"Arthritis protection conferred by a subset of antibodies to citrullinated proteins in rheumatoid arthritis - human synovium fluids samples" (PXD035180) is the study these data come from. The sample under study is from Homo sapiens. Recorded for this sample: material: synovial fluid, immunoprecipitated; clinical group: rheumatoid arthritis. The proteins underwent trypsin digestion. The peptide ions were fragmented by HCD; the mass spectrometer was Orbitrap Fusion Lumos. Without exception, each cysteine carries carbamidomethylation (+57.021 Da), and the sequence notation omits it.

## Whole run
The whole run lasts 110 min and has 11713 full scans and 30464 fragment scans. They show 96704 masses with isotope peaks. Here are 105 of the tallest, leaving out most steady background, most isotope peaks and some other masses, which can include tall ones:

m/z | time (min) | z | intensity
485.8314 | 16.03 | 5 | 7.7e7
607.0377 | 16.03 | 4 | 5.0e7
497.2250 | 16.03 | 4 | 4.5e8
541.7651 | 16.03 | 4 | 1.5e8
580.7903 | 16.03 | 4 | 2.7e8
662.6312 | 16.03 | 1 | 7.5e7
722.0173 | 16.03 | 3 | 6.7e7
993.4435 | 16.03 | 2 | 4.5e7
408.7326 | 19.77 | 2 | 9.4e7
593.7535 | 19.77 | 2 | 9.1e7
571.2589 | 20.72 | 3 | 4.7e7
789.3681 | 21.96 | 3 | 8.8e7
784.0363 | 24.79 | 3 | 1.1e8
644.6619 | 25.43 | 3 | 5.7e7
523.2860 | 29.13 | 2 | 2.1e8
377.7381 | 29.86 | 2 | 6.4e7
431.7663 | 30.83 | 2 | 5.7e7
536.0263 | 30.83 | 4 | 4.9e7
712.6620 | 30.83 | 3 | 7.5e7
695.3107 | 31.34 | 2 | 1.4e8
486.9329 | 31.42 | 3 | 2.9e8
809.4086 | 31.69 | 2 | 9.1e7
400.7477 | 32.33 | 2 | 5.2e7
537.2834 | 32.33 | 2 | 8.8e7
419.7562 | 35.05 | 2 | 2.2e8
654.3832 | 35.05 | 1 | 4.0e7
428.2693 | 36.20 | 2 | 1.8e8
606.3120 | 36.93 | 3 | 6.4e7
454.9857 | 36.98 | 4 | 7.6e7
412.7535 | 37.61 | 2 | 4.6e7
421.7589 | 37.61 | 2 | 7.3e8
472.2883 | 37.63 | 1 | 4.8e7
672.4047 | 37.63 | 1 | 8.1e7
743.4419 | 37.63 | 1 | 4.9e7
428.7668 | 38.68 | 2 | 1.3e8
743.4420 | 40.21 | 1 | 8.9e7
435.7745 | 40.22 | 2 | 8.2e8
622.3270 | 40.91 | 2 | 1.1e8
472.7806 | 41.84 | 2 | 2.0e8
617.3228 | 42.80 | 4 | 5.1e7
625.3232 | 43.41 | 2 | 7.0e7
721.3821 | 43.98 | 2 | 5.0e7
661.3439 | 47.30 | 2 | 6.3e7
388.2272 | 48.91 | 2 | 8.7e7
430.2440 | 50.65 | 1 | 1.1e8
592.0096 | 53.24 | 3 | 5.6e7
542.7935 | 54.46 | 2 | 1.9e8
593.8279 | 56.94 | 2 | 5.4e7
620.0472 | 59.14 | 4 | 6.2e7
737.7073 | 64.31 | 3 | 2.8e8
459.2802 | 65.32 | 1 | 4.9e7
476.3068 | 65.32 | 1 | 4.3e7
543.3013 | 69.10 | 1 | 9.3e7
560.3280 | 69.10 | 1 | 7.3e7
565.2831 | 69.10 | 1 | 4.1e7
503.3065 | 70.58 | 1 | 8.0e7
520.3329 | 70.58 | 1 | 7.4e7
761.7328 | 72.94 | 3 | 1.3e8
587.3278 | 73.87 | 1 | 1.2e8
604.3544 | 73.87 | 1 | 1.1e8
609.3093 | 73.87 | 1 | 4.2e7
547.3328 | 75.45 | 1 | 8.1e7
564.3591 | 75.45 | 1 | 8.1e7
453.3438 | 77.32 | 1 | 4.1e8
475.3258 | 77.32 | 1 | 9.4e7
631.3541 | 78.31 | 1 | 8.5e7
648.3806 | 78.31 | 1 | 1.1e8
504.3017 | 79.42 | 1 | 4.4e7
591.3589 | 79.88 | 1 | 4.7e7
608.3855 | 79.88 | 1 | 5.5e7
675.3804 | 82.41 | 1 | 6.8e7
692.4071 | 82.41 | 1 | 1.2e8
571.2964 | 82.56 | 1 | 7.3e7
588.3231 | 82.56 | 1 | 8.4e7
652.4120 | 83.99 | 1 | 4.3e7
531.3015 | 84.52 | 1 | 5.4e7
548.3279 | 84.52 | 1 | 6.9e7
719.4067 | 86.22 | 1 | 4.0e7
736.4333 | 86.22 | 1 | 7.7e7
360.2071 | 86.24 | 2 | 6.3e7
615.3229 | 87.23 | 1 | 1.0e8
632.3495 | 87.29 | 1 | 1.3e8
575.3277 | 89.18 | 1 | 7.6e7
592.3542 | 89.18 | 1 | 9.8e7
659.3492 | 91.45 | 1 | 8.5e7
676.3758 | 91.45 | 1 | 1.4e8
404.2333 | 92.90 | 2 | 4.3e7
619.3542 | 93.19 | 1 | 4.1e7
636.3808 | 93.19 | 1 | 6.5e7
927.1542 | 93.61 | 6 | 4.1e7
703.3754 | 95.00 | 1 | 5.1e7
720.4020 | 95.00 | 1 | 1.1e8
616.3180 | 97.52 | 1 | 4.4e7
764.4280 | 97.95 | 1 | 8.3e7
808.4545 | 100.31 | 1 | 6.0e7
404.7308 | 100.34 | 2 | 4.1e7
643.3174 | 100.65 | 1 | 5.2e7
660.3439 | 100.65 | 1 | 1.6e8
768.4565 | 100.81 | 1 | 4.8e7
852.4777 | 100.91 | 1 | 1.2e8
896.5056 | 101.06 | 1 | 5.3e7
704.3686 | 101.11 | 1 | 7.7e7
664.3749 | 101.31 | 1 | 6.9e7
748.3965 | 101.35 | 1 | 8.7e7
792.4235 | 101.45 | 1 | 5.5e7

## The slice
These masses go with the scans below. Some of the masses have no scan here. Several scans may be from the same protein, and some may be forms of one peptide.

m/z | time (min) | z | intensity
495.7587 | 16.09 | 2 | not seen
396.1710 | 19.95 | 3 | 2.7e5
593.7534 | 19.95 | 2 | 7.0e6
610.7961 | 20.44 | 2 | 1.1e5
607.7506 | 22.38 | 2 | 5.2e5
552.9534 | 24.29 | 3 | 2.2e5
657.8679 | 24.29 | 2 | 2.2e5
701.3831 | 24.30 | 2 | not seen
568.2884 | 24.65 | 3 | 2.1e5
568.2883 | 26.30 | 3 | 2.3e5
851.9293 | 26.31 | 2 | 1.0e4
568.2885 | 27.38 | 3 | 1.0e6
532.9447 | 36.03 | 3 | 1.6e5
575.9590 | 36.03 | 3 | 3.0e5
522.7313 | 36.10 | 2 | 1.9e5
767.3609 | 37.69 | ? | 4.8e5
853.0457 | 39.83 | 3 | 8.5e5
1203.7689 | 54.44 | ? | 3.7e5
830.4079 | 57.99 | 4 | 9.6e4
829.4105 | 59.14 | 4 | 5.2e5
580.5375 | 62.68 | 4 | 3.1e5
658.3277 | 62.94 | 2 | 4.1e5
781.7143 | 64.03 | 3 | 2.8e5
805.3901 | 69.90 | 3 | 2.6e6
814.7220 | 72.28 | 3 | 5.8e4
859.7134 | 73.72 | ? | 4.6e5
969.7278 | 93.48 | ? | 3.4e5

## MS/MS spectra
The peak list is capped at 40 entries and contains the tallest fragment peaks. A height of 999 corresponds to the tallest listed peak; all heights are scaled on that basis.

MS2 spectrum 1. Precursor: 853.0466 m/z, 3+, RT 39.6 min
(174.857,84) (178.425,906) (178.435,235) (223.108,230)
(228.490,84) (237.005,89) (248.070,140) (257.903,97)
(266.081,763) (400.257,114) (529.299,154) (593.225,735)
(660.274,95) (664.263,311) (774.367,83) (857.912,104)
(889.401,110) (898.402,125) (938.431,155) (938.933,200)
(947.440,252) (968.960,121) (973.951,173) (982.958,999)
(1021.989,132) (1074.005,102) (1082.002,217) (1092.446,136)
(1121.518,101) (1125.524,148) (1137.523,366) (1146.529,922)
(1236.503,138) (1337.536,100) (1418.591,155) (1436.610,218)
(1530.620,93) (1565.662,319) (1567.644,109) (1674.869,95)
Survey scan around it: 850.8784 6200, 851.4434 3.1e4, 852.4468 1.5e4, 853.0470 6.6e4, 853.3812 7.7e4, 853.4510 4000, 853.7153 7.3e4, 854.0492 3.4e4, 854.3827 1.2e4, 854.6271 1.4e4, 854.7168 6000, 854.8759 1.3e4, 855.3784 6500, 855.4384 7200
Proposed peptides:
- SYSCQVTHEGSTVEKTVAPTECS 90%
Source protein: Immunoglobulin lambda constant 2 (IGLC2, P0DOY2) (or a close relative)
Peak identities:
266.08 → y2
593.23 → y5
664.26 → y6
1121.52 → y10
1092.45 → b9
1236.50 → b11
1337.54 → b12
1436.61 → b13
1565.66 → b14
947.44 → b17++
982.96 → b18++
1082.00 → b20++
1146.53 → b21++
248.07 → y2-H2O
660.27 → b12-H2O++
938.43 → b17-H2O++
938.93 → b17-NH3++
973.95 → b18-H2O++
1137.52 → b21-H2O++
223.11 → a2
400.26 → int(KTVA)

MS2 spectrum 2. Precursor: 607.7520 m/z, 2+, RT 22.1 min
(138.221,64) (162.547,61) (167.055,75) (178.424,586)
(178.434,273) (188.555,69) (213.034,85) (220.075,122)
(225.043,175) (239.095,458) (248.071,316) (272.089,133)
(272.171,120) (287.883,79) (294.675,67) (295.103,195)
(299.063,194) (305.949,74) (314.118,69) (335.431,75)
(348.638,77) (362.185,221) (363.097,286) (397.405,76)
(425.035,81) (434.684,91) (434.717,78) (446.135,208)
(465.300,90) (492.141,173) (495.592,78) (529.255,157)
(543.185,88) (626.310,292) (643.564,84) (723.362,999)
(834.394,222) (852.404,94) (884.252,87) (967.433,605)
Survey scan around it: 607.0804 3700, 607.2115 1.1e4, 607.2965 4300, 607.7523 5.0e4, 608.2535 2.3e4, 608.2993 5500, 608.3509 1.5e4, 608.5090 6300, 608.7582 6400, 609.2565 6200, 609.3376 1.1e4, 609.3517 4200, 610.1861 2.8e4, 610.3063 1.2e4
Proposed peptides:
- SCDT(+27.99)PPPCPR 90%
Source protein: Immunoglobulin heavy constant gamma 3 (IGHG3, P01860)
Peak identities:
272.17 → y2
529.26 → y4
626.31 → y5
723.36 → y6
362.19 → y6++
852.40 → y7
967.43 → y8
248.07 → b2
363.10 → b3
492.14 → b4
834.39 → y7-H2O
220.08 → a2

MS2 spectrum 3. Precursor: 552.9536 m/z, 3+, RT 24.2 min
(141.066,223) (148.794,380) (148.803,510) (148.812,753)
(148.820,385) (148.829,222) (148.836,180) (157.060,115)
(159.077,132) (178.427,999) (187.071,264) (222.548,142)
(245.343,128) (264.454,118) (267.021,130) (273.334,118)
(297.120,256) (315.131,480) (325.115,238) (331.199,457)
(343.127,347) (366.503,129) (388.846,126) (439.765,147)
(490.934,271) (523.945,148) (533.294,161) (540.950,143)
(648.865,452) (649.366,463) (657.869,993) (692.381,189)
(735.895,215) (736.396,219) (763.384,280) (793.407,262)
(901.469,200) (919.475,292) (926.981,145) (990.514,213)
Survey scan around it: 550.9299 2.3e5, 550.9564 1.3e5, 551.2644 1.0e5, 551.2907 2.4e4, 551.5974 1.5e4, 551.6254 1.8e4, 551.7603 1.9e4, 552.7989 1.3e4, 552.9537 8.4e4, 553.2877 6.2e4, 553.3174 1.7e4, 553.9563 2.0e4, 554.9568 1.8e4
Proposed peptides:
- ADSS(-18.01)PVKAGVETTTPSK 80%
- ADS(-18.01)SPVKAGVETTTPSK 10%
Source protein: Immunoglobulin lambda constant 2 (IGLC2, P0DOY2) (or a close relative)
Peak identities for the first candidate:
331.20 → y3
533.29 → y5
763.38 → y7
919.48 → y9
990.51 → y10
657.87 → y13++
692.38 → y14++
735.90 → y15++
490.93 → y15+++
793.41 → y16++
187.07 → b2
343.13 → b4
901.47 → y9-H2O
648.87 → y13-H2O++
325.12 → b4-H2O
159.08 → a2
315.13 → a4
157.06 → int(SS(-18.01))
649.37 → y13-H2O++ isotope
736.40 → y15++ isotope

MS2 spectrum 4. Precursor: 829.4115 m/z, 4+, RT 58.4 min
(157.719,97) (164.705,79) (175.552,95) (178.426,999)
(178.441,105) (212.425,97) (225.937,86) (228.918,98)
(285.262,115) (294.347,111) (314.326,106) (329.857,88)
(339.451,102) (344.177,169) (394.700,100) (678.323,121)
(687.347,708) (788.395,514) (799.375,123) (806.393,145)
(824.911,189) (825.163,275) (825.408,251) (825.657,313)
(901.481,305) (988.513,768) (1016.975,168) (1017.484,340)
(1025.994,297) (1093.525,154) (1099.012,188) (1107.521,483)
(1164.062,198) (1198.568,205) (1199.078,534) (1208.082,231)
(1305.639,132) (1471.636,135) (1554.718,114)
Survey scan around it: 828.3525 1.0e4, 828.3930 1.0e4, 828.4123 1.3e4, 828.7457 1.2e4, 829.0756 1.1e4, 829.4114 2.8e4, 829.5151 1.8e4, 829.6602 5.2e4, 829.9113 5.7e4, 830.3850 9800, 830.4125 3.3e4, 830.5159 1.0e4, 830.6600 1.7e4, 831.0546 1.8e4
Proposed peptides:
- AGVETTTPS(+27.99)KQSNNKYAASSYLSLTPEQWK 5%
- AGVETTTPSKQS(+27.99)NNKYAASSYLSLTPEQWK 5%
- AGVETTTPSKQSNNKYAAS(+27.99)SYLSLTPEQWK 5%
- AGVETTTPSKQSNNKYAASS(+27.99)YLSLTPEQWK 5%
- other 80%
Source protein: Immunoglobulin lambda constant 2 (IGLC2, P0DOY2) (or a close relative), if the peptide is right
Peak identities for the first candidate:
687.35 → y5
344.18 → y5++
788.40 → y6
394.70 → y6++
901.48 → y7
988.51 → y8
1025.99 → b20++
1107.52 → b21++
1164.06 → b22++
1198.57 → b12-NH3
1016.98 → b20-H2O++
1017.48 → b20-NH3++
1099.01 → b21-NH3++
1305.64 → b25-H2O++
824.91 → parent-H2O++++
825.16 → parent-NH3++++
825.41 → parent-NH3++++ isotope
825.66 → parent-NH3++++ 2nd isotope

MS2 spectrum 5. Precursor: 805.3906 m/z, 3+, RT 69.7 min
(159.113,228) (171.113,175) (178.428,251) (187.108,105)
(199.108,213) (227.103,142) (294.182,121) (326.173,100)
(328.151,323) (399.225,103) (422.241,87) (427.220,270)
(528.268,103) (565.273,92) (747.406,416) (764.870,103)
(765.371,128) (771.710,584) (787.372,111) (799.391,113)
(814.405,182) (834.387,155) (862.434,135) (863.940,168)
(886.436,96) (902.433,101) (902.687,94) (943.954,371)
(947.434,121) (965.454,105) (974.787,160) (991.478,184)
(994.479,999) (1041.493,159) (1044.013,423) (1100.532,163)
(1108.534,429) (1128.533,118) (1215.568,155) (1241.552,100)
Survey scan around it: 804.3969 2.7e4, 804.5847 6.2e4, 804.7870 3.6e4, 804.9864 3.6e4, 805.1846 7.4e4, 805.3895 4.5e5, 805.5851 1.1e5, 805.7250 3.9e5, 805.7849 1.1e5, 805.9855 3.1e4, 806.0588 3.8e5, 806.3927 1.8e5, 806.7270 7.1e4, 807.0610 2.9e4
Proposed peptides:
- TPEVTCVVVDVSHEDPEVQFK 99%
Source protein: Immunoglobulin heavy constant gamma 3 (IGHG3, P01860)
Peak identities:
294.18 → y2
422.24 → y3
747.41 → y6
862.43 → y7
991.48 → y8
1128.53 → y9
1215.57 → y10
764.87 → y13++
814.41 → y14++
863.94 → y15++
943.95 → y16++
994.48 → y17++
1044.01 → y18++
1108.53 → y19++
771.71 → y20+++
199.11 → b2
328.15 → b3
427.22 → b4
528.27 → b5
787.37 → b7
886.44 → b8
1100.53 → b10
834.39 → b15++
947.43 → b17++
171.11 → a2
399.23 → a4
799.39 → parent-H2O+++
159.11 → int(VS-CO)
187.11 → int(VS)
227.10 → int(PE)
326.17 → int(PEV)
765.37 → y13++ isotope

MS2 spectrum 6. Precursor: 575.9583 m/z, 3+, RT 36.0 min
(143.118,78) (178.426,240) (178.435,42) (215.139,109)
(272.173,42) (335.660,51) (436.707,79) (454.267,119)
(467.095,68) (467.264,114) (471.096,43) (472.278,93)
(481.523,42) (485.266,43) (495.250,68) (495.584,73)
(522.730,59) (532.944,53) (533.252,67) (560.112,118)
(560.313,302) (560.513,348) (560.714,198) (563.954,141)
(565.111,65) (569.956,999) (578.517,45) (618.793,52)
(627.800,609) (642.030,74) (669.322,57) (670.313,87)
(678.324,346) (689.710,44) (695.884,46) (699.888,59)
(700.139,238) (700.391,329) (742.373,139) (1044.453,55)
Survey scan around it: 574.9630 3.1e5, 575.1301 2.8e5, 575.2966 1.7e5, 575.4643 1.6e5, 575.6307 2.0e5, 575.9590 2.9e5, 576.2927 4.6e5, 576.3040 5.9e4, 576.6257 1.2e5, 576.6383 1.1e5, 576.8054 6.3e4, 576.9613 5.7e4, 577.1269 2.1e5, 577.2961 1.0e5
Proposed peptides:
- ELKTPLGDTTHTCPR 99%
Source protein: Immunoglobulin heavy constant gamma 3 (IGHG3, P01860)
Peak identities:
272.17 → y2
533.25 → y4
670.31 → y5
335.66 → y5++
436.71 → y7++
1044.45 → y9
522.73 → y9++
627.80 → y11++
678.32 → y12++
742.37 → y13++
495.25 → y13+++
532.94 → y14+++
472.28 → b4
618.79 → y11-H2O++
669.32 → y12-H2O++
454.27 → b4-H2O
215.14 → a2
569.96 → parent-H2O+++
495.58 → y13+++ isotope

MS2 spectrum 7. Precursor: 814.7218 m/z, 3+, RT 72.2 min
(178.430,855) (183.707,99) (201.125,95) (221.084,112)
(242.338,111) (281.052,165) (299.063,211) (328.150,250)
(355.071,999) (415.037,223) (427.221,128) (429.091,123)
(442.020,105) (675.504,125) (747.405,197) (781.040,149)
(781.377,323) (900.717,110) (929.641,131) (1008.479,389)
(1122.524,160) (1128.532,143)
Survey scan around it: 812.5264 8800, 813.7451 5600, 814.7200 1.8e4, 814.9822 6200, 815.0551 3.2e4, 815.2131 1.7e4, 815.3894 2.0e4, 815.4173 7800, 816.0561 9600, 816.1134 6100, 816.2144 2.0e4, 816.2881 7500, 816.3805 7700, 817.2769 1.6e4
Proposed peptides:
- TPEVTCVVVDVS(+27.99)HEDPEVQFK 25%
- TPEVT(+27.99)CVVVDVSHEDPEVQFK 10%
- other 65%
Source protein: Immunoglobulin heavy constant gamma 3 (IGHG3, P01860), if the peptide is right
Peak identities for the first candidate:
747.41 → y6
1128.53 → y9
1008.48 → y17++
1122.52 → y19++
781.04 → y20+++
328.15 → b3
427.22 → b4
781.38 → y20+++ isotope

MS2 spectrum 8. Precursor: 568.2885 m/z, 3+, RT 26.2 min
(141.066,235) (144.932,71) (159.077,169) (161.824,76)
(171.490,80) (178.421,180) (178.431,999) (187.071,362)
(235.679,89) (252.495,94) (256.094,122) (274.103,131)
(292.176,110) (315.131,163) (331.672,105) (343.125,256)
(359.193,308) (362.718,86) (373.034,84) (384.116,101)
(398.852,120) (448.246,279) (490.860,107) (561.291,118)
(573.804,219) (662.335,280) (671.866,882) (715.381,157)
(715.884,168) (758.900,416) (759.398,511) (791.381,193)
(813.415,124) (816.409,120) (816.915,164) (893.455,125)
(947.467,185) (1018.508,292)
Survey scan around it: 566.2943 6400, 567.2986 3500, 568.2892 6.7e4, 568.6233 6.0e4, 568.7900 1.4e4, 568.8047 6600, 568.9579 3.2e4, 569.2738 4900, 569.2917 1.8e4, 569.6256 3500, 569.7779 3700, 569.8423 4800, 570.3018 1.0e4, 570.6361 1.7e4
Proposed peptides:
- ADSSPVKAGVETTTPS(+27.99)K 85%
- other 15%
Source protein: Immunoglobulin lambda constant 2 (IGLC2, P0DOY2) (or a close relative)
Peak identities:
359.19 → y3
561.29 → y5
662.34 → y6
331.67 → y6++
791.38 → y7
947.47 → y9
1018.51 → y10
573.80 → y11++
671.87 → y13++
715.38 → y14++
758.90 → y15++
816.41 → y16++
187.07 → b2
274.10 → b3
813.42 → b9
256.09 → b3-H2O
343.13 → b4-H2O
159.08 → a2
715.88 → y14++ isotope
759.40 → y15++ isotope
816.92 → y16++ isotope

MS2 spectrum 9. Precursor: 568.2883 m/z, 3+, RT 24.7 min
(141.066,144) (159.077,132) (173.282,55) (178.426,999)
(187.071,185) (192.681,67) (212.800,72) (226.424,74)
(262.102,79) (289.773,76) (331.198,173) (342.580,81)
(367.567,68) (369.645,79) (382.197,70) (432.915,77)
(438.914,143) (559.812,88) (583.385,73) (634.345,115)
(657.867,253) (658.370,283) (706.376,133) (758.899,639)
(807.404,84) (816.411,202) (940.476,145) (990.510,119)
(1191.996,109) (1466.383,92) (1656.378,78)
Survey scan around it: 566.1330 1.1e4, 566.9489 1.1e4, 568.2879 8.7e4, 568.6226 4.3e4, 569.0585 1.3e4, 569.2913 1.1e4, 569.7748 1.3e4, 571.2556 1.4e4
Proposed peptides:
- ADS(+27.99)SPVKAGVETTTPSK 45%
- ADSS(+27.99)PVKAGVETTTPSK 45%
Source protein: Immunoglobulin lambda constant 2 (IGLC2, P0DOY2) (or a close relative)
Peak identities for the first candidate:
331.20 → y3
634.35 → y6
382.20 → y7++
990.51 → y10
559.81 → y11++
657.87 → y13++
758.90 → y15++
816.41 → y16++
187.07 → b2
940.48 → b10
807.40 → y16-H2O++
159.08 → a2
658.37 → y13++ isotope

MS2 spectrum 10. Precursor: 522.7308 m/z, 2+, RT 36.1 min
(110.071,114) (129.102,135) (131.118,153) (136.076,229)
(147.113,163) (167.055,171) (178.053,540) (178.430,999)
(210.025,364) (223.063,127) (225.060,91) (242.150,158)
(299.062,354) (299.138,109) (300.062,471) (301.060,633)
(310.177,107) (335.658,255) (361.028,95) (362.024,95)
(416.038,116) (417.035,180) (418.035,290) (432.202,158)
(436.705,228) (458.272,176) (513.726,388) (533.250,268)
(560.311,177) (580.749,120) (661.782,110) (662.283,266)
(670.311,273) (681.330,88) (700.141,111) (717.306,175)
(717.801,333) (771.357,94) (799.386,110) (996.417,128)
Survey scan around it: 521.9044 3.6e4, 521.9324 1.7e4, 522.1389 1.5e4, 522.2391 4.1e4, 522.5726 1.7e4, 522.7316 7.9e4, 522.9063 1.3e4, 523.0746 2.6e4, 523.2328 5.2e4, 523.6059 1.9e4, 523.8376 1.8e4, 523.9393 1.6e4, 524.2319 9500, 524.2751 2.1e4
Against scan 6, the neutral mass is about 681.41 Da lighter. The peaks in common include that scan's y4, y5, y5++ and y7++.
Proposed peptides:
- GDTTHTCPR 99%
Source protein: Immunoglobulin heavy constant gamma 3 (IGHG3, P01860)
Peak identities:
432.20 → y3
533.25 → y4
670.31 → y5
335.66 → y5++
771.36 → y6
436.71 → y7++
513.73 → parent-H2O++
110.07 → immonium H

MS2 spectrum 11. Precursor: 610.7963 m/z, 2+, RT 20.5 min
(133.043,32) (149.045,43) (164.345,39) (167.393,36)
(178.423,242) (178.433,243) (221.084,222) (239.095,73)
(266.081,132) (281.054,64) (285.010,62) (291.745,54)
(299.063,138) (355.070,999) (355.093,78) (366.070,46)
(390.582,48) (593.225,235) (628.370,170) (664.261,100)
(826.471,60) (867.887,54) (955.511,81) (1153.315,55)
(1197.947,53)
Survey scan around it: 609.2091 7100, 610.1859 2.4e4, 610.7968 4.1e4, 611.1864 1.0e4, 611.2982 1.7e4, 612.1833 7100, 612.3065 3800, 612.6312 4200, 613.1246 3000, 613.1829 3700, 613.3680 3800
Compared with scan 1, this peptide measures about 1336.54 Da lighter. Recurring here: that scan's y2, y5 and y6.
Proposed peptides:
- VEKTVAPTECS 90%
Source protein: Immunoglobulin lambda constant 2 (IGLC2, P0DOY2) (or a close relative)
Peak identities:
266.08 → y2
593.23 → y5
664.26 → y6
628.37 → b6
826.47 → b8
955.51 → b9
133.04 → immonium C(cam)

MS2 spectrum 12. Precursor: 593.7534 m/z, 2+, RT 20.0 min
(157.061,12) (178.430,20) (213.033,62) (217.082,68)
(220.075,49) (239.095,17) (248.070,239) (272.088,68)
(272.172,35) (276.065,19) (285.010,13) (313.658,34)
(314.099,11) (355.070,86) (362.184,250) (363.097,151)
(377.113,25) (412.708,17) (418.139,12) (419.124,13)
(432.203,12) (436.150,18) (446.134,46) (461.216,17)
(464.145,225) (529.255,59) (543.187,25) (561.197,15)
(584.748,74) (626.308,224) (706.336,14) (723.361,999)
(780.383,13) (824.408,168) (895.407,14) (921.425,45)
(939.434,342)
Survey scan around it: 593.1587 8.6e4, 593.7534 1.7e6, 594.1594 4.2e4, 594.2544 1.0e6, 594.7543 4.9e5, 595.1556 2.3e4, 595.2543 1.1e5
Compared with scan 2, the neutral mass is about 28.00 Da lighter. Shared peaks include scan 2's b2, b3, y2, y4, y5, y6 and y6++. Moved by the same mass: scan 2's b4 to 464.15, y7 to 824.41, y8 to 939.43.
Proposed peptides:
- SCDTPPPCPR 99%
Source protein: Immunoglobulin heavy constant gamma 3 (IGHG3, P01860)
Peak identities:
272.17 → y2
432.20 → y3
529.26 → y4
626.31 → y5
313.66 → y5++
723.36 → y6
362.18 → y6++
824.41 → y7
412.71 → y7++
939.43 → y8
248.07 → b2
363.10 → b3
464.15 → b4
561.20 → b5
706.34 → y6-NH3
921.43 → y8-H2O
461.22 → y8-H2O++
446.13 → b4-H2O
543.19 → b5-H2O
220.08 → a2
436.15 → a4
584.75 → parent-H2O++
217.08 → int(DT)
276.07 → int(CD)
377.11 → int(CDT)

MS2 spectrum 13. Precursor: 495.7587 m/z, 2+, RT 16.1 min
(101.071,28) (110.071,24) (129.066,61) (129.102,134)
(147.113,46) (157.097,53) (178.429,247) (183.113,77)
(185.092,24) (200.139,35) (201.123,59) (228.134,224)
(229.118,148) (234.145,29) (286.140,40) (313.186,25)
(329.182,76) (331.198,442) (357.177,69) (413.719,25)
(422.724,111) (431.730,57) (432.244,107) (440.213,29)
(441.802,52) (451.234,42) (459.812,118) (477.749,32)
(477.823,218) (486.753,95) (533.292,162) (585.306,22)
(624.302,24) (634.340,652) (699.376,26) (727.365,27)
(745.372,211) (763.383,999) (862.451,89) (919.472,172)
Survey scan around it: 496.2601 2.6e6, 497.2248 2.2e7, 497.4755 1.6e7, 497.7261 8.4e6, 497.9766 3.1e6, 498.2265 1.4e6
Proposed peptides:
- AGVETTTPSK 99%
Source protein: Immunoglobulin lambda constant 2 (IGLC2, P0DOY2) (or a close relative)
Peak identities:
147.11 → y1
234.15 → y2
331.20 → y3
432.24 → y4
533.29 → y5
634.34 → y6
763.38 → y7
862.45 → y8
431.73 → y8++
919.47 → y9
129.07 → b2
228.13 → b3
357.18 → b4
129.10 → y1-H2O
313.19 → y3-H2O
745.37 → y7-H2O
422.72 → y8-H2O++
451.23 → y9-H2O++
440.21 → b5-H2O
101.07 → a2
200.14 → a3
329.18 → a4
486.75 → parent-H2O++
157.10 → int(GV)
185.09 → int(PS)
201.12 → int(VE-CO)
229.12 → int(VE)
286.14 → int(GVE)

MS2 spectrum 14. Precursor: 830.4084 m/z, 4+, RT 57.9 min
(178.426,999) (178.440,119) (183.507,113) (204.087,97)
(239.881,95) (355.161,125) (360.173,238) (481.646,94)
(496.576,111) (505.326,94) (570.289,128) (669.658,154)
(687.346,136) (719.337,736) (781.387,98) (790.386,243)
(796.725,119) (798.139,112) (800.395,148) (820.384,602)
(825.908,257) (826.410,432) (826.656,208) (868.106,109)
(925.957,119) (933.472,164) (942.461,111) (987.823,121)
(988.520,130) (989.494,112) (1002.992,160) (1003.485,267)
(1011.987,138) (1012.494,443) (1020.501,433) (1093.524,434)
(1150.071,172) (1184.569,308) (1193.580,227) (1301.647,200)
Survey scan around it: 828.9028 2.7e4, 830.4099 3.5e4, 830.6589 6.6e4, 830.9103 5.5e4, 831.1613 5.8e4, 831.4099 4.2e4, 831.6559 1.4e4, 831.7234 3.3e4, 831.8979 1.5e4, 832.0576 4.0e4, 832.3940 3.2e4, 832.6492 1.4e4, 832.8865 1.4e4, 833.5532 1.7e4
Proposed peptides:
- AGVETTTPSKQSNNKYAASSYLSLTPEQW(+31.99)K 30%
- other 70%
Source protein: Immunoglobulin lambda constant 2 (IGLC2, P0DOY2) (or a close relative), if the peptide is right
Peak identities:
719.34 → y5
360.17 → y5++
820.38 → y6
933.47 → y7
1020.50 → y8
1011.99 → b20++
1093.52 → b21++
1150.07 → b22++
1193.58 → b23++
1002.99 → b20-H2O++
1184.57 → b23-H2O++
825.91 → parent-H2O++++
355.16 → int(PEQ)
1003.49 → b20-H2O++ isotope

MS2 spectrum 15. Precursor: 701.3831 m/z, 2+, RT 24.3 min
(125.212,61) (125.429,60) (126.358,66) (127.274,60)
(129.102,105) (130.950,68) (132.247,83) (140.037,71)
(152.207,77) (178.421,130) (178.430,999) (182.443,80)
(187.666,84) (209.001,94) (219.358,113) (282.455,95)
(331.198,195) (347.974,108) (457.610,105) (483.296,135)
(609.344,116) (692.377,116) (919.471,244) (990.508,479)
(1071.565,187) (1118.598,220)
Proposed peptides:
- SPVKAGVETTTPSK 90%
Source protein: Immunoglobulin lambda constant 2 (IGLC2, P0DOY2) (or a close relative)
Peak identities:
331.20 → y3
919.47 → y9
990.51 → y10
1118.60 → y11
609.34 → y12++
483.30 → b5
1071.57 → b11
129.10 → y1-H2O
692.38 → parent-H2O++

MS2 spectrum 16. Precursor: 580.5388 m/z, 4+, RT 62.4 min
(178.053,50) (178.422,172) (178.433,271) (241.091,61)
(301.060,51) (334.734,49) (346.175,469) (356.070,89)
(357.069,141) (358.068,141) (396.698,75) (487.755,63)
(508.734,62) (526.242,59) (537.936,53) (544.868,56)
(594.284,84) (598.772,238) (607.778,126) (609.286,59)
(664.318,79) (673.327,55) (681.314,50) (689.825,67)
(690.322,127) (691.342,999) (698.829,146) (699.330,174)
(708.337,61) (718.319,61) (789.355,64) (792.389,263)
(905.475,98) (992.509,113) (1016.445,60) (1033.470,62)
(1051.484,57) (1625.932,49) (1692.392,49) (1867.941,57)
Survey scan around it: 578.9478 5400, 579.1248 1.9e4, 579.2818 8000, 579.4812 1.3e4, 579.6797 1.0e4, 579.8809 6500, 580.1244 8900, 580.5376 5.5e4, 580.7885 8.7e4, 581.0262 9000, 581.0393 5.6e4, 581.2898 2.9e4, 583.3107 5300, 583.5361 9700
Proposed peptides:
- QSNNKYAASSYLSLTPEQW(+3.99)K 40%
- other 60%
Source protein: Immunoglobulin lambda constant 2 (IGLC2, P0DOY2) (or a close relative), if the peptide is right
Peak identities:
594.28 → y4
691.34 → y5
346.18 → y5++
792.39 → y6
396.70 → y6++
905.48 → y7
992.51 → y8
1051.48 → b10
526.24 → b10++
607.78 → b11++
664.32 → b12++
673.33 → y5-H2O
487.76 → y8-H2O++
718.32 → b6-NH3
789.36 → b7-NH3
1033.47 → b10-H2O
598.77 → b11-H2O++
698.83 → b13-H2O++
699.33 → b13-H2O++ isotope

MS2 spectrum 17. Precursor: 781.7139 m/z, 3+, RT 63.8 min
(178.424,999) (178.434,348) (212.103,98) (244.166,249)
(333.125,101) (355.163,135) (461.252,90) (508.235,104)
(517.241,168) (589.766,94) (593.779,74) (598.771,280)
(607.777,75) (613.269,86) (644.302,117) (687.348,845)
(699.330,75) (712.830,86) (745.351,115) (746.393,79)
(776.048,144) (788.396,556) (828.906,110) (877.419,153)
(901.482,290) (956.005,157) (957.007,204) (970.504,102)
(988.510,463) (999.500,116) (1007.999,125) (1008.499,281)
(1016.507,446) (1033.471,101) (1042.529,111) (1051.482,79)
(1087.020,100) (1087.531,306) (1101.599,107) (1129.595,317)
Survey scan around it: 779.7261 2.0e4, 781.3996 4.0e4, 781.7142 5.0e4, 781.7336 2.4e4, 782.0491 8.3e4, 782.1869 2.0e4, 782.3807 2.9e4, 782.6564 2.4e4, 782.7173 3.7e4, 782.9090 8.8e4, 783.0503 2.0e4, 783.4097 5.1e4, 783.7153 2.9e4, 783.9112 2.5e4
Proposed peptides:
- QSNNKYAASSYLS(+27.99)LTPEQWK 35%
- other 65%
Source protein: Immunoglobulin lambda constant 2 (IGLC2, P0DOY2) (or a close relative), if the peptide is right
Peak identities:
461.25 → y3
687.35 → y5
788.40 → y6
901.48 → y7
1016.51 → y8
1129.60 → y9
877.42 → b8
1051.48 → b10
607.78 → b11++
828.91 → b15++
1033.47 → b10-H2O
517.24 → b10-H2O++
598.77 → b11-H2O++
712.83 → b13-H2O++
355.16 → int(PEQ)

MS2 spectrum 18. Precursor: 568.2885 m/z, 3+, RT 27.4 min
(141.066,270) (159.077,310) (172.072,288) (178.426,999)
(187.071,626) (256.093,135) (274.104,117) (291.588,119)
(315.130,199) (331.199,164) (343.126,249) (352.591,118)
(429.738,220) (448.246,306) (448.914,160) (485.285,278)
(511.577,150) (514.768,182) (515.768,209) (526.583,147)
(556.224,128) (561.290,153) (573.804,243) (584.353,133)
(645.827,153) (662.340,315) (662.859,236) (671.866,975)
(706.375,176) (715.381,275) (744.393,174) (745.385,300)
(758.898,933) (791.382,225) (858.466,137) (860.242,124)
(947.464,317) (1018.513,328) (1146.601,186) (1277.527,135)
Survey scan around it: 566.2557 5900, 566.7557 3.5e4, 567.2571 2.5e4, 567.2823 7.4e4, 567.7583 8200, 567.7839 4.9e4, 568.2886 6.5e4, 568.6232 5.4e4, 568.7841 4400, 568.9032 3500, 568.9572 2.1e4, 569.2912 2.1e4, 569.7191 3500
Proposed peptides:
- ADSSPVKAGVETT(+27.99)TPSK 40%
- ADSSPVKAGVETTT(+27.99)PSK 40%
- other 20%
Source protein: Immunoglobulin lambda constant 2 (IGLC2, P0DOY2) (or a close relative)
Peak identities for the first candidate:
331.20 → y3
561.29 → y5
662.34 → y6
791.38 → y7
947.46 → y9
1018.51 → y10
1146.60 → y11
573.80 → y11++
671.87 → y13++
715.38 → y14++
758.90 → y15++
187.07 → b2
274.10 → b3
662.86 → y13-H2O++
706.38 → y14-H2O++
256.09 → b3-H2O
343.13 → b4-H2O
159.08 → a2

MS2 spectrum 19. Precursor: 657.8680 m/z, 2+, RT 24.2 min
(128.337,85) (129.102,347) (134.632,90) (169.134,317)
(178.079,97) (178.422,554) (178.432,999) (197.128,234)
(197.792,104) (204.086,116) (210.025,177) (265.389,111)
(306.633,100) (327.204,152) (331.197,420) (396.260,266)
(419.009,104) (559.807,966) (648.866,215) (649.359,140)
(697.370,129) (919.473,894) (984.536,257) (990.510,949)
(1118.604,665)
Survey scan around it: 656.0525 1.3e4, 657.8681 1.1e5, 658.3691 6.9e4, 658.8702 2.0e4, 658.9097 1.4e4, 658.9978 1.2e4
Relative to scan 15, the neutral mass is about 87.03 Da lighter. Shared peaks include scan 15's y3, y9, y10 and y11. Shifted by that mass: scan 15's b5 to 396.26 (b4 here), b11 to 984.54 (b10 here).
Proposed peptides:
- PVKAGVETTTPSK 90%
Source protein: Immunoglobulin lambda constant 2 (IGLC2, P0DOY2) (or a close relative)
Peak identities:
331.20 → y3
919.47 → y9
990.51 → y10
1118.60 → y11
559.81 → y11++
197.13 → b2
396.26 → b4
984.54 → b10
129.10 → y1-H2O
169.13 → a2
648.87 → parent-H2O++
649.36 → parent-NH3++

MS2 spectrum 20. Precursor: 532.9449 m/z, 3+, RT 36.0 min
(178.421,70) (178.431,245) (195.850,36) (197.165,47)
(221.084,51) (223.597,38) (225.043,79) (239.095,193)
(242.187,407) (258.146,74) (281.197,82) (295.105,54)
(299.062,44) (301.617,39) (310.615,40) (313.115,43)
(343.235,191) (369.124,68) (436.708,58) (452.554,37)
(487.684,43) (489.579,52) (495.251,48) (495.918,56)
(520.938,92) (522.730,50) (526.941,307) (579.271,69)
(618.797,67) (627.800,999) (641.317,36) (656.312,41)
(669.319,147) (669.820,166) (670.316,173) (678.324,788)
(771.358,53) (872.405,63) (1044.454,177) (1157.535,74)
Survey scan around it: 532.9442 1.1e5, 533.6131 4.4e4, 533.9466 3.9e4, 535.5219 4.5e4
Compared with scan 6, this peptide measures about 129.04 Da lighter. The two peak together, so the shorter may have broken off the longer in the ion source. Shared peaks include scan 6's y5, y7++, y9, y9++, y11++, y12++ and y13+++. Shifted by that mass: scan 6's b4 to 343.24 (b3 here).
Proposed peptides:
- LKTPLGDTTHTCPR 99%
Source protein: Immunoglobulin heavy constant gamma 3 (IGHG3, P01860)
Peak identities:
670.32 → y5
771.36 → y6
872.41 → y7
436.71 → y7++
1044.45 → y9
522.73 → y9++
1157.54 → y10
579.27 → y10++
627.80 → y11++
678.32 → y12++
452.55 → y12+++
495.25 → y13+++
242.19 → b2
343.24 → b3
618.80 → y11-H2O++
669.32 → y12-H2O++
526.94 → parent-H2O+++
669.82 → y12-H2O++ isotope

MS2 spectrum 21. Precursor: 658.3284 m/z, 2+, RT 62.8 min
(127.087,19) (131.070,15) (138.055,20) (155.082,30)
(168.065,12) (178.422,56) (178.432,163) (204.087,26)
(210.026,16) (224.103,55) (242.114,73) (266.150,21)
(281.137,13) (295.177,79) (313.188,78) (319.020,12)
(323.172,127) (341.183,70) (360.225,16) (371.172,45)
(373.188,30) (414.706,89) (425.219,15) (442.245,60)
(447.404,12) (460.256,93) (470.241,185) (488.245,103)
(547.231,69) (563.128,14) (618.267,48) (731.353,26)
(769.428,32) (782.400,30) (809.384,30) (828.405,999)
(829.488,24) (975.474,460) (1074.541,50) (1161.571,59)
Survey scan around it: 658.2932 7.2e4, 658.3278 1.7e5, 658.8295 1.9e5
Proposed peptides:
- GPSVFPLAPCS(+27.99)R 85%
- other 15%
Source protein: Immunoglobulin heavy constant gamma 3 (IGHG3, P01860) (or a close relative)
Peak identities:
547.23 → y4
618.27 → y5
731.35 → y6
828.41 → y7
414.71 → y7++
975.47 → y8
1074.54 → y9
1161.57 → y10
155.08 → b2
242.11 → b3
341.18 → b4
769.43 → b8
224.10 → b3-H2O
323.17 → b4-H2O
470.24 → b5-H2O
127.09 → a2
313.19 → a4

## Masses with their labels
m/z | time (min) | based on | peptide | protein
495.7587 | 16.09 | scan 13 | AGVETTTPSK | IGLC2 (or a close relative)
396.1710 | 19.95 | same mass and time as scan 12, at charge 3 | SCDTPPPCPR | IGHG3
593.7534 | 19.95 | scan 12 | SCDTPPPCPR | IGHG3
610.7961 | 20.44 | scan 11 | VEKTVAPTECS | IGLC2 (or a close relative)
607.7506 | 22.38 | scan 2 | SCDT(+27.99)PPPCPR | IGHG3
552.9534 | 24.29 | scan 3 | ADSS(-18.01)PVKAGVETTTPSK (site uncertain) | IGLC2 (or a close relative)
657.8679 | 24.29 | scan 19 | PVKAGVETTTPSK | IGLC2 (or a close relative)
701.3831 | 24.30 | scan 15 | SPVKAGVETTTPSK | IGLC2 (or a close relative)
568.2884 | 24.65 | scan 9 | ADS(+27.99)SPVKAGVETTTPSK (site uncertain) | IGLC2 (or a close relative)
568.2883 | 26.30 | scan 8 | ADSSPVKAGVETTTPS(+27.99)K | IGLC2 (or a close relative)
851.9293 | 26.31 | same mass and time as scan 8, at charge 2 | ADSSPVKAGVETTTPS(+27.99)K | IGLC2 (or a close relative)
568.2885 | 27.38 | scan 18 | ADSSPVKAGVETT(+27.99)TPSK (site uncertain) | IGLC2 (or a close relative)
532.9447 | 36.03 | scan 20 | LKTPLGDTTHTCPR | IGHG3
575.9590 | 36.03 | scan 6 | ELKTPLGDTTHTCPR | IGHG3
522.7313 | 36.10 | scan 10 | GDTTHTCPR | IGHG3
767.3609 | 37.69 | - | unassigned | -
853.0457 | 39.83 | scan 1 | SYSCQVTHEGSTVEKTVAPTECS | IGLC2 (or a close relative)
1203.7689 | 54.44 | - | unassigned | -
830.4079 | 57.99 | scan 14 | AGVETTTPSKQSNNKYAASSYLSLTPEQW(+31.99)K (only a guess) | IGLC2 (or a close relative), if the peptide is right
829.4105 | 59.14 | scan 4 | AGVETTTPS(+27.99)KQSNNKYAASSYLSLTPEQWK (only a guess) | IGLC2 (or a close relative), if the peptide is right
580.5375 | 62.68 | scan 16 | QSNNKYAASSYLSLTPEQW(+3.99)K (only a guess) | IGLC2 (or a close relative), if the peptide is right
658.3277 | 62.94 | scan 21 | GPSVFPLAPCS(+27.99)R | IGHG3 (or a close relative)
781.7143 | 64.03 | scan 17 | QSNNKYAASSYLS(+27.99)LTPEQWK (only a guess) | IGLC2 (or a close relative), if the peptide is right
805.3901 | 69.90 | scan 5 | TPEVTCVVVDVSHEDPEVQFK | IGHG3
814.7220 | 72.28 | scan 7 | TPEVTCVVVDVS(+27.99)HEDPEVQFK (only a guess) | IGHG3, if the peptide is right
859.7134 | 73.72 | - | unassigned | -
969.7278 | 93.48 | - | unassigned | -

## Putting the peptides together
- Scans 1, 3, 8, 9, 11, 13, 15, 18 and 19: 6 peptides of Immunoglobulin lambda constant 2 (IGLC2, P0DOY2). These scans cover residues 44-60 and 84-106 of its 106 residues. Each could also come from a close relative. Scans 4, 14, 16 and 17 may belong here too.
- Scans 2, 5, 6, 10, 12, 20 and 21: 6 peptides of Immunoglobulin heavy constant gamma 3 (IGHG3, P01860). These scans cover residues 5-16, 99-113, 119-128 and 186-206 of its 446 residues. 1 of the peptides could also come from a close relative. Scan 7 may belong here too.